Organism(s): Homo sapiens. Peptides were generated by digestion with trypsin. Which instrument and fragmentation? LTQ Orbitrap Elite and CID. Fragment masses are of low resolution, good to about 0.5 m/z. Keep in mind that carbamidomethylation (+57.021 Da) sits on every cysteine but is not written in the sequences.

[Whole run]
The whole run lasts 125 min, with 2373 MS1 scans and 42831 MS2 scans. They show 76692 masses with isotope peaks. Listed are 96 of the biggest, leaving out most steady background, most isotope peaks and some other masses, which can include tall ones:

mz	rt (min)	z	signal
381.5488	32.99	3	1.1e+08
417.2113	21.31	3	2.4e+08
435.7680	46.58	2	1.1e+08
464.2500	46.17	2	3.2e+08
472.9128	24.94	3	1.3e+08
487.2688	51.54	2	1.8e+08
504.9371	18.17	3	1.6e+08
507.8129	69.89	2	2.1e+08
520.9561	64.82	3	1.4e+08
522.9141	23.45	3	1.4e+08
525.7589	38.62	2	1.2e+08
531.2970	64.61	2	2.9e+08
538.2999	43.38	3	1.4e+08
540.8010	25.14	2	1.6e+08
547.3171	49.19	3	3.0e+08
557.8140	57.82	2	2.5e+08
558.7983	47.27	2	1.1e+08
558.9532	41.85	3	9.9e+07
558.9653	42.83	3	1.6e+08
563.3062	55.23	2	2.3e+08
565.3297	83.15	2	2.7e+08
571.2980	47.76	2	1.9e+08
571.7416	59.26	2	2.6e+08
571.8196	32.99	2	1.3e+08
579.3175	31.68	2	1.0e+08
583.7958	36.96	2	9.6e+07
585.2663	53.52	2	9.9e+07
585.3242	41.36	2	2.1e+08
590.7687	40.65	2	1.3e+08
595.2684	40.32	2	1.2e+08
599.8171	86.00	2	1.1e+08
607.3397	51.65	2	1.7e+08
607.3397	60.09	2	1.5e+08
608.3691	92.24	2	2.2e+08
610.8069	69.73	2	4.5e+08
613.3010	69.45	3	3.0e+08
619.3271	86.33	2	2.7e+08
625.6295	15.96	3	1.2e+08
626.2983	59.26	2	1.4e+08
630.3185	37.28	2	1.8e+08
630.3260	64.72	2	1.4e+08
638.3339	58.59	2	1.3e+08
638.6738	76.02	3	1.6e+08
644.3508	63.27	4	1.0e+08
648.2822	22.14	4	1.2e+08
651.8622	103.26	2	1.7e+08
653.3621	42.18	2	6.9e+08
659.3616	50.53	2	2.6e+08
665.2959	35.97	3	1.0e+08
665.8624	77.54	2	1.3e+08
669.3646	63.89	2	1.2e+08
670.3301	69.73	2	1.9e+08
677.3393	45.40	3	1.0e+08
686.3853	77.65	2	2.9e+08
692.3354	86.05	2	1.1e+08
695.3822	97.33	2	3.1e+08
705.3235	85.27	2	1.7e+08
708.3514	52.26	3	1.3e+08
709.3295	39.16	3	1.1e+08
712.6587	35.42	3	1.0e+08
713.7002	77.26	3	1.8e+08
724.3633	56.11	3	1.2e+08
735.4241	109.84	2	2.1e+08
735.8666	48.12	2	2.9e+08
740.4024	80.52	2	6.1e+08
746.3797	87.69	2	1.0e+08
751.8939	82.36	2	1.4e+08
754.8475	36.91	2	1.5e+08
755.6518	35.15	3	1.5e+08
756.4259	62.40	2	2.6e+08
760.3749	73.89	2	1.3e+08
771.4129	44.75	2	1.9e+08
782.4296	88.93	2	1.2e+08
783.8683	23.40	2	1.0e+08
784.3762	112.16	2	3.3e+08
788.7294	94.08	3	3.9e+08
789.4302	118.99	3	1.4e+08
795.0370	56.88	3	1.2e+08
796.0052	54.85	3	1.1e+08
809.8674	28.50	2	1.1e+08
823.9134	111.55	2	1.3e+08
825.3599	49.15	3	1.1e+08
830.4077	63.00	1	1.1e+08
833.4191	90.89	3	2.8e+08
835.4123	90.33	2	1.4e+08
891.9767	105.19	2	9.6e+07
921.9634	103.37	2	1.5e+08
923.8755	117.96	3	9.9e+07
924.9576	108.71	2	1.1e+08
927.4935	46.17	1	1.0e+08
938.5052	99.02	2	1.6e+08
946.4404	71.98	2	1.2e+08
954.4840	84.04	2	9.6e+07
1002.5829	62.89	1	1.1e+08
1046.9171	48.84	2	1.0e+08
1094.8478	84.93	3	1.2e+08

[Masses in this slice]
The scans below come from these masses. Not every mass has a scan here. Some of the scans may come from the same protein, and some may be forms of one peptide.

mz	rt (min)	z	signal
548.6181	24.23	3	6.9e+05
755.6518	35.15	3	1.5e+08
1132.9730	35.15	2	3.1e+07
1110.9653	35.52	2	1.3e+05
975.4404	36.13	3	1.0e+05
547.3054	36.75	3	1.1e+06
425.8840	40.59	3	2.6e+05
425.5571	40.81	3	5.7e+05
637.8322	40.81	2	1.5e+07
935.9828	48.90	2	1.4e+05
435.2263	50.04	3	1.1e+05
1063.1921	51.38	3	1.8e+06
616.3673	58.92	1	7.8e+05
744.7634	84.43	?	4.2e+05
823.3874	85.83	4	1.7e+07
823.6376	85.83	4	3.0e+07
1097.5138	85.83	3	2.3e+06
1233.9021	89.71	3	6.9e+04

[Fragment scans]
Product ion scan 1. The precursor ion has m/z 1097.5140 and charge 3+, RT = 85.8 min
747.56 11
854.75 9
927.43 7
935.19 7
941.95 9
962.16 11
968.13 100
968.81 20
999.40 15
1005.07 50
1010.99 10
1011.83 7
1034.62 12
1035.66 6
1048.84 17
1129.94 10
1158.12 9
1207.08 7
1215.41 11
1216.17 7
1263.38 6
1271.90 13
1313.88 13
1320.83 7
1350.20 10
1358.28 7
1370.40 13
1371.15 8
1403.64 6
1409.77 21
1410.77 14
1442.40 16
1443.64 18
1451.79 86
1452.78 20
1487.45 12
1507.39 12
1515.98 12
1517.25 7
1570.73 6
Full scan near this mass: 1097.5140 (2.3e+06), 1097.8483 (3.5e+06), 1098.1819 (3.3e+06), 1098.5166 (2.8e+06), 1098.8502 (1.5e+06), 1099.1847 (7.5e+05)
What each peak is:
* 1005.07 = y25-H2O 3+
* 1010.99 = y25 3+
* 1034.62 = y9
* 1035.66 = y9 isotope
* 1048.84 = y26 3+ or b26 3+
* 1215.41 = y20 2+
* 1271.90 = y21 2+
* 1313.88 = b21 2+
* 1370.40 = b22 2+
* 1409.77 = y12
* 1410.77 = y12 isotope
* 1487.45 = b24 2+
* 1515.98 = y25 2+
Candidate: FLEPFDIDDHQQVHCPYDQLQIYANGK (prob. 0.90)
From: Complement C1r subcomponent (C1R, P00736)

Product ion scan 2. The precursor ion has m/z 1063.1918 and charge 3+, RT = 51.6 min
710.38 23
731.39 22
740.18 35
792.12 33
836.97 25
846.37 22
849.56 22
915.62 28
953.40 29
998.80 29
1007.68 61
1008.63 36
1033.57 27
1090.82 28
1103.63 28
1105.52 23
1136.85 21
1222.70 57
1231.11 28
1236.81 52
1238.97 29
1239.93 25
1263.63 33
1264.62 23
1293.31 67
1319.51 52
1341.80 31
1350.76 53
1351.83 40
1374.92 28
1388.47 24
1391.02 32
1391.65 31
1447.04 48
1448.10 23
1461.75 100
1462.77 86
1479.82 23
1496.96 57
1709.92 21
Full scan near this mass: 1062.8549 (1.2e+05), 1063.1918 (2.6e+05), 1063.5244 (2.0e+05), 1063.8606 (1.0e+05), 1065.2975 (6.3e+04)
What each peak is:
* 710.38 = b6
* 731.39 = y13 2+
* 740.18 = b13 2+
* 846.37 = y15-NH3 2+ or y15-H2O 2+
* 915.62 = y8
* 953.40 = b17-H2O 2+
* 1007.68 = b9
* 1008.63 = b9 isotope
* 1033.57 = b18-H2O 2+
* 1090.82 = y19 2+
* 1103.63 = y10
* 1136.85 = b20 2+
* 1222.70 = b11
* 1236.81 = b22 2+
* 1238.97 = y22 2+
* 1263.63 = y11
* 1264.62 = y11 isotope
* 1293.31 = b23 2+
* 1350.76 = b12
* 1351.83 = b12 isotope
* 1391.02 = y24 2+
* 1447.04 = y25 2+ or b26 2+
* 1461.75 = y13
* 1462.77 = y13 isotope
* 1496.96 = y26 2+
Candidate: GHVLFRPTVSQQQSCPTCSTSLLNGHFK selected as M+1 (prob. 0.90)
From: Inter-alpha-trypsin inhibitor heavy chain H1 (ITIH1, P19827)

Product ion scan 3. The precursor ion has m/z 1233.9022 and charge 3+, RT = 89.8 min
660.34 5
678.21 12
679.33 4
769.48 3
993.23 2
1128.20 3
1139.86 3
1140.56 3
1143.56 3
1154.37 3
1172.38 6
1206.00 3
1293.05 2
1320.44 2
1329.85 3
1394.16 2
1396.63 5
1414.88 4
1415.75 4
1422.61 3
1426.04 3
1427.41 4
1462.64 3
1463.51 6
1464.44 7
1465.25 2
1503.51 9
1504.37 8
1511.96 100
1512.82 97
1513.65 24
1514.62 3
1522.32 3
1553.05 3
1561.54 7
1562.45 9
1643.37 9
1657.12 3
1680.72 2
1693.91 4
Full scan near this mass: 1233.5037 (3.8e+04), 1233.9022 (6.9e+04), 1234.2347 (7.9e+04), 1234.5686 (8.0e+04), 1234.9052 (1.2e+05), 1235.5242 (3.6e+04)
What each peak is:
* 660.34 = b6-H2O
* 678.21 = b6
* 679.33 = b6 isotope
* 769.48 = y12 2+
* 1139.86 = b20 2+
* 1414.88 = y23 2+
* 1422.61 = y11
* 1503.51 = y25-NH3 2+
* 1511.96 = y25 2+
* 1561.54 = y26 2+
Candidate: ADKTYVPPPFSQDLFTFHADMCQSQNEELQR (prob. 0.90)
From: Afamin (AFM, P43652)

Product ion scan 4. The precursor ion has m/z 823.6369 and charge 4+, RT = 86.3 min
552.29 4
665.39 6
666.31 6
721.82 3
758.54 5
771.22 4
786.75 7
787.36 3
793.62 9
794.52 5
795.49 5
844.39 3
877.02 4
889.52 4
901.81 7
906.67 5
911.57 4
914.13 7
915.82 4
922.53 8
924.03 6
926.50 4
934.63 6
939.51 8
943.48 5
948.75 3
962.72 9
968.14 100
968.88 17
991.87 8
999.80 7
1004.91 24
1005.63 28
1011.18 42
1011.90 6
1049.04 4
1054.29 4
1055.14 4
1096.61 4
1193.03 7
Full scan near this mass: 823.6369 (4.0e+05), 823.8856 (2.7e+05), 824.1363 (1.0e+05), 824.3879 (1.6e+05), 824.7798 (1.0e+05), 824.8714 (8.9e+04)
What each peak is:
* 552.29 = y5
* 665.39 = y6
* 793.62 = y7
* 794.52 = y7 isotope
* 906.67 = y8
* 991.87 = b24 3+
* 1011.18 = y25 3+
Candidate: FLEPFDIDDHQQVHCPYDQLQIYANGK selected as M+1 (prob. 0.75); something else (prob. 0.25)
From: Complement C1r subcomponent (C1R, P00736), if the peptide is right

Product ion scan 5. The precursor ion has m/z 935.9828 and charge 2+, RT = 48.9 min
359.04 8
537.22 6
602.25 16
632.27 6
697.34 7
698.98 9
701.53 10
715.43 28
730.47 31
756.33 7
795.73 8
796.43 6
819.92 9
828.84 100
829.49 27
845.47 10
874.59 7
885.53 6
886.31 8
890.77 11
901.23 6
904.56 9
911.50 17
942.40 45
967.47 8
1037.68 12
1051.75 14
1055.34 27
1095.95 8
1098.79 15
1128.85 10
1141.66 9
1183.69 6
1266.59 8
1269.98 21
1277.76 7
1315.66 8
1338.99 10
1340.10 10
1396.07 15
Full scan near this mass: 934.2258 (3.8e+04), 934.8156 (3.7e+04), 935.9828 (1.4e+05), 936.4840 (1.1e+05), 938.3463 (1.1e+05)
What each peak is:
* 730.47 = y6
* 819.92 = y14-H2O 2+
* 828.84 = y14 2+
* 845.47 = y7
* 885.53 = y15 2+
* 911.50 = b8-H2O
* 942.40 = y8
* 1037.68 = y9-H2O
* 1055.34 = y9
* 1141.66 = b10
* 1183.69 = y10
Candidate: TLPECSKLPN[Deamidated]NVLQEK (prob. 0.95)
From: Afamin (AFM, P43652)

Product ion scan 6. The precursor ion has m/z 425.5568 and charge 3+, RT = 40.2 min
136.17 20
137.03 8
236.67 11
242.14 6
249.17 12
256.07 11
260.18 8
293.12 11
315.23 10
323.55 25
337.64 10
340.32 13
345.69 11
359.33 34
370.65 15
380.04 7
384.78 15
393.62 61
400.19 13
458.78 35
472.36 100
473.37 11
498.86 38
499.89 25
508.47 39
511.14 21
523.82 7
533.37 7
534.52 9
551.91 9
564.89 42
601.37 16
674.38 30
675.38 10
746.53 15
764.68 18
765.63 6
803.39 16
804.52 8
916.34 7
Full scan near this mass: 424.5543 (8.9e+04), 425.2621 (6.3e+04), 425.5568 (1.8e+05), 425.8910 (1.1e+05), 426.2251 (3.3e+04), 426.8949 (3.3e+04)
What each peak is:
* 136.17 = imm. Y
* 236.67 = y4 2+
* 242.14 = y2-H2O
* 256.07 = b4 2+
* 260.18 = y2
* 337.64 = b5 2+
* 359.33 = y3
* 458.78 = b7 2+
* 472.36 = y4
* 473.37 = y4 isotope
* 508.47 = b8 2+
* 511.14 = b4
* 564.89 = b9 2+
* 601.37 = y5
* 674.38 = b5
* 675.38 = b5 isotope
* 746.53 = y6-H2O
* 764.68 = y6
* 765.63 = y6 isotope
* 803.39 = b6
* 804.52 = b6 isotope
* 916.34 = b7
Candidate: NHMQYEIVIK (prob. 0.99)
From: Inter-alpha-trypsin inhibitor heavy chain H1 (ITIH1, P19827)

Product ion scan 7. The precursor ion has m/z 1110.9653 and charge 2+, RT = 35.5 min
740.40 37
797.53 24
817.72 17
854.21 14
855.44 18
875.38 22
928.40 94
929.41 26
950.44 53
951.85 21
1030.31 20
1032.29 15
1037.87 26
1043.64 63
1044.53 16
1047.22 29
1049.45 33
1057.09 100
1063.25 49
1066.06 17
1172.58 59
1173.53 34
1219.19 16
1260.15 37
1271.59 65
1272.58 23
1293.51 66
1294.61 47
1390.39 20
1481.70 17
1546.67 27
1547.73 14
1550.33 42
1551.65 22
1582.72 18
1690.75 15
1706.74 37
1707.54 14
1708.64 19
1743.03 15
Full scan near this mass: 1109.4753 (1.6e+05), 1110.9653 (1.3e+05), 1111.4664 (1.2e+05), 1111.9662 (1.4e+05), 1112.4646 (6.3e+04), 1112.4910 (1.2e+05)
What each peak is:
* 740.40 = y6
* 854.21 = y14 2+
* 928.40 = y8
* 929.41 = y8 isotope
* 950.44 = b8
* 1037.87 = b18 2+ or y18-H2O 2+
* 1043.64 = y9
* 1044.53 = y9 isotope
* 1047.22 = y18 2+
* 1049.45 = b9
* 1172.58 = y10
* 1173.53 = y10 isotope
* 1271.59 = y11
* 1272.58 = y11 isotope
* 1293.51 = b11
* 1294.61 = b11 isotope
* 1481.70 = b13
* 1546.67 = y13
* 1547.73 = y13 isotope
* 1582.72 = b14
* 1706.74 = y14
* 1707.54 = y14 isotope
Candidate: KSLGECCDVEDSTTCFNAK (prob. 0.99)
From: Vitamin D-binding protein (GC, P02774)

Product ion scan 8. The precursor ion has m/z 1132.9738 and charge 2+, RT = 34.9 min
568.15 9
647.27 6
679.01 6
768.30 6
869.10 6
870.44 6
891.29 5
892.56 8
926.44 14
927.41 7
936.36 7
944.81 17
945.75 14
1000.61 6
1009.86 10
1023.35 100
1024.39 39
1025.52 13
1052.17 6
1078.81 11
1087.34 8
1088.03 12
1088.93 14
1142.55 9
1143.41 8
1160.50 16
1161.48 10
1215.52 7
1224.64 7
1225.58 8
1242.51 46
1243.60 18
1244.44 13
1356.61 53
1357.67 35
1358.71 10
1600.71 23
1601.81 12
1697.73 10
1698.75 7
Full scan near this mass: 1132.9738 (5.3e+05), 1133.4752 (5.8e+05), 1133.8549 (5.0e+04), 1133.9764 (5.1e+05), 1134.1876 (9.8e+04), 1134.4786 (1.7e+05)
What each peak is:
* 568.15 = y4
* 647.27 = b6-H2O
* 679.01 = y12 2+
* 768.30 = y6
* 891.29 = b8-H2O
* 926.44 = y8
* 927.41 = y8 isotope
* 944.81 = y17 2+
* 1009.86 = y18 2+ or b18 2+
* 1023.35 = y9
* 1024.39 = y9 isotope
* 1087.34 = b10-H2O
* 1142.55 = y10-H2O
* 1160.50 = y10
* 1161.48 = y10 isotope
* 1224.64 = b11-H2O
* 1225.58 = b11-NH3
* 1242.51 = b11
* 1243.60 = b11 isotope
* 1356.61 = y12
* 1357.67 = y12 isotope
* 1600.71 = y14
* 1601.81 = y14 isotope
* 1697.73 = b16
* 1698.75 = b16 isotope
Candidate: SCESNSPFPVHPGTAECCTK (prob. 0.99)
From: Vitamin D-binding protein (GC, P02774)

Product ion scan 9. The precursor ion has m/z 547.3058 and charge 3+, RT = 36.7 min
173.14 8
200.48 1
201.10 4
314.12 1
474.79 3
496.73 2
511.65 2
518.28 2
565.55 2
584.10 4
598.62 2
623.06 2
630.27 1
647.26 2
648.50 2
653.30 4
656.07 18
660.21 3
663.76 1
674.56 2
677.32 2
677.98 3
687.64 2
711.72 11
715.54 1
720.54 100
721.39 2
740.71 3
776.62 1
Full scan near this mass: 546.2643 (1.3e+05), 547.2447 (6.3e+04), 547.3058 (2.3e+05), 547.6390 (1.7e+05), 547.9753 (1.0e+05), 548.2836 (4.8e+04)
What each peak is:
* 173.14 = a2
* 201.10 = b2
* 711.72 = y11-H2O 2+ or y11-NH3 2+
* 720.54 = y11 2+
Candidate: SLFMLKELNNKFR (prob. 0.50); PVVAPTLSVVQTEGSR (prob. 0.15); something else (prob. 0.35)
Another sequence also explains some of the peaks.
From: Nitric oxide synthase, inducible (NOS2, P35228), if the peptide is right

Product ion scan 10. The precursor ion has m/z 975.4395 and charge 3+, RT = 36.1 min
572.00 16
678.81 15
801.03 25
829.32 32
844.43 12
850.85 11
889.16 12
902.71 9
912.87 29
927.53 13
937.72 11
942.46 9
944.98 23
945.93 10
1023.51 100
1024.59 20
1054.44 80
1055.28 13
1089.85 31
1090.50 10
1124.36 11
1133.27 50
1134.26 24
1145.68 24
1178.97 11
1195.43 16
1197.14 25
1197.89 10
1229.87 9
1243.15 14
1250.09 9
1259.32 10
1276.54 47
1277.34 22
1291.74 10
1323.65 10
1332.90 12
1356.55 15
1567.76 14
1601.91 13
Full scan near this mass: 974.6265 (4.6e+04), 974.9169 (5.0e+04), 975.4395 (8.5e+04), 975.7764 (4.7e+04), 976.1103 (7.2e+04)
What each peak is:
* 678.81 = y12 2+
* 801.03 = y14 2+
* 844.43 = y15 2+
* 944.98 = y17 2+
* 1023.51 = y9
* 1024.59 = y9 isotope
* 1089.85 = y19 2+
* 1133.27 = y20 2+
* 1178.97 = b23 2+
* 1197.14 = y21 2+
* 1276.54 = y23 2+
* 1323.65 = b13
* 1332.90 = y24 2+
* 1356.55 = y12
* 1567.76 = b15
Candidate: TSALSAKSCESNSPFPVHPGTAECCTK selected as M+1 (prob. 0.85); something else (prob. 0.15)
From: Vitamin D-binding protein (GC, P02774)

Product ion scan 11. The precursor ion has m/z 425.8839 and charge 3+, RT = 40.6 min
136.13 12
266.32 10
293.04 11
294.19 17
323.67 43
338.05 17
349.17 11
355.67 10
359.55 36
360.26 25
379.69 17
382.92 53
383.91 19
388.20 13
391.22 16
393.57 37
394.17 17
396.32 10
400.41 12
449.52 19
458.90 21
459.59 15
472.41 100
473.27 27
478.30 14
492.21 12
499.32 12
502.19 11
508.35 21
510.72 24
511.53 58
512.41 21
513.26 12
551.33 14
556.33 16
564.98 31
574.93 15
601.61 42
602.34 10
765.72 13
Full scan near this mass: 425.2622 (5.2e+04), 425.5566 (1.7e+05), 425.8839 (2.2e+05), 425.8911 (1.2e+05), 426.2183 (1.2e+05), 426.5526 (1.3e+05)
Against scan 6, the neutral mass is about 0.98 Da heavier. The peaks in common include scan 6's y3, y4 and y5.
What each peak is:
* 136.13 = imm. Y
* 359.55 = y3
* 382.92 = y6 2+
* 459.59 = b7 2+
* 472.41 = y4
* 473.27 = y4 isotope
* 601.61 = y5
Candidate: N[Deamidated]HMQYEIVIK (prob. 0.75); NHMQ[Deamidated]YEIVIK (prob. 0.10); something else (prob. 0.15)
The peaks do not settle the modification site.
From: Inter-alpha-trypsin inhibitor heavy chain H1 (ITIH1, P19827)

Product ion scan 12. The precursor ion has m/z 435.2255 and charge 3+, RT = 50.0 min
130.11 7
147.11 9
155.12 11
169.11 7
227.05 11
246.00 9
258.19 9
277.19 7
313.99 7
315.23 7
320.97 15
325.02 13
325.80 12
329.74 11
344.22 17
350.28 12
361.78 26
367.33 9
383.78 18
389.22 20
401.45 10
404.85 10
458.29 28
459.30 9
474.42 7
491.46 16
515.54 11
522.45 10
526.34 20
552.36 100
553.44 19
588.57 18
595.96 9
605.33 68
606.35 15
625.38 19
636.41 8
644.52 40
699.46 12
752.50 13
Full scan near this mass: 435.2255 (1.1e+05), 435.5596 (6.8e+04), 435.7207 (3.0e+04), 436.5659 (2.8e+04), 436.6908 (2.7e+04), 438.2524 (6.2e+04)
What each peak is:
* 130.11 = y1-NH3
* 147.11 = y1
* 258.19 = y2-NH3
* 350.28 = y5 2+
* 389.22 = y3
* 458.29 = b3 or b6 2+
* 515.54 = b7 2+
* 552.36 = y4
* 553.44 = y4 isotope
* 605.33 = b4
* 606.35 = b4 isotope
* 699.46 = y5
* 752.50 = b5
Candidate: [Formyl]-RLCFFYNKK (prob. 0.85); something else (prob. 0.15)
From: Afamin (AFM, P43652)

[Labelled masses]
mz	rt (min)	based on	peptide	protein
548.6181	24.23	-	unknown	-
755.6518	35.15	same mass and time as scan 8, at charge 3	SCESNSPFPVHPGTAECCTK	GC
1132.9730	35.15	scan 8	SCESNSPFPVHPGTAECCTK	GC
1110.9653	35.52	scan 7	KSLGECCDVEDSTTCFNAK	GC
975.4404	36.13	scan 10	TSALSAKSCESNSPFPVHPGTAECCTK selected as M+1	GC
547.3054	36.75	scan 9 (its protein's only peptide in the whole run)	SLFMLKELNNKFR (uncertain)	NOS2, if the peptide is right (rests on one peptide)
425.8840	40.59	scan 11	N[Deamidated]HMQYEIVIK (site uncertain)	ITIH1
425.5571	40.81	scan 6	NHMQYEIVIK	ITIH1
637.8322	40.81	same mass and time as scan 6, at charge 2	NHMQYEIVIK	ITIH1
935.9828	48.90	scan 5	TLPECSKLPN[Deamidated]NVLQEK	AFM
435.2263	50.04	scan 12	[Formyl]-RLCFFYNKK	AFM
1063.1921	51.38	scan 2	GHVLFRPTVSQQQSCPTCSTSLLNGHFK selected as M+1	ITIH1
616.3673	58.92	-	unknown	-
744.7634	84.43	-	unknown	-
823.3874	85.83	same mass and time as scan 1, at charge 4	FLEPFDIDDHQQVHCPYDQLQIYANGK	C1R
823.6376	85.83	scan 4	FLEPFDIDDHQQVHCPYDQLQIYANGK selected as M+1 (uncertain)	C1R, if the peptide is right
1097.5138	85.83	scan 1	FLEPFDIDDHQQVHCPYDQLQIYANGK	C1R
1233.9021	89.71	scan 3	ADKTYVPPPFSQDLFTFHADMCQSQNEELQR	AFM

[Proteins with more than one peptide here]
- Scans 2, 6 and 11: 2 peptides of Inter-alpha-trypsin inhibitor heavy chain H1 (ITIH1, P19827). These scans cover residues 171-180 and 230-257 of its 911 residues.
- Scans 3, 5 and 12: 3 peptides of Afamin (AFM, P43652). These scans cover residues 82-97, 122-130 and 515-545 of its 599 residues.
- Scans 7, 8 and 10: 3 peptides of Vitamin D-binding protein (GC, P02774). These scans cover residues 88-114 and 370-388 of its 474 residues.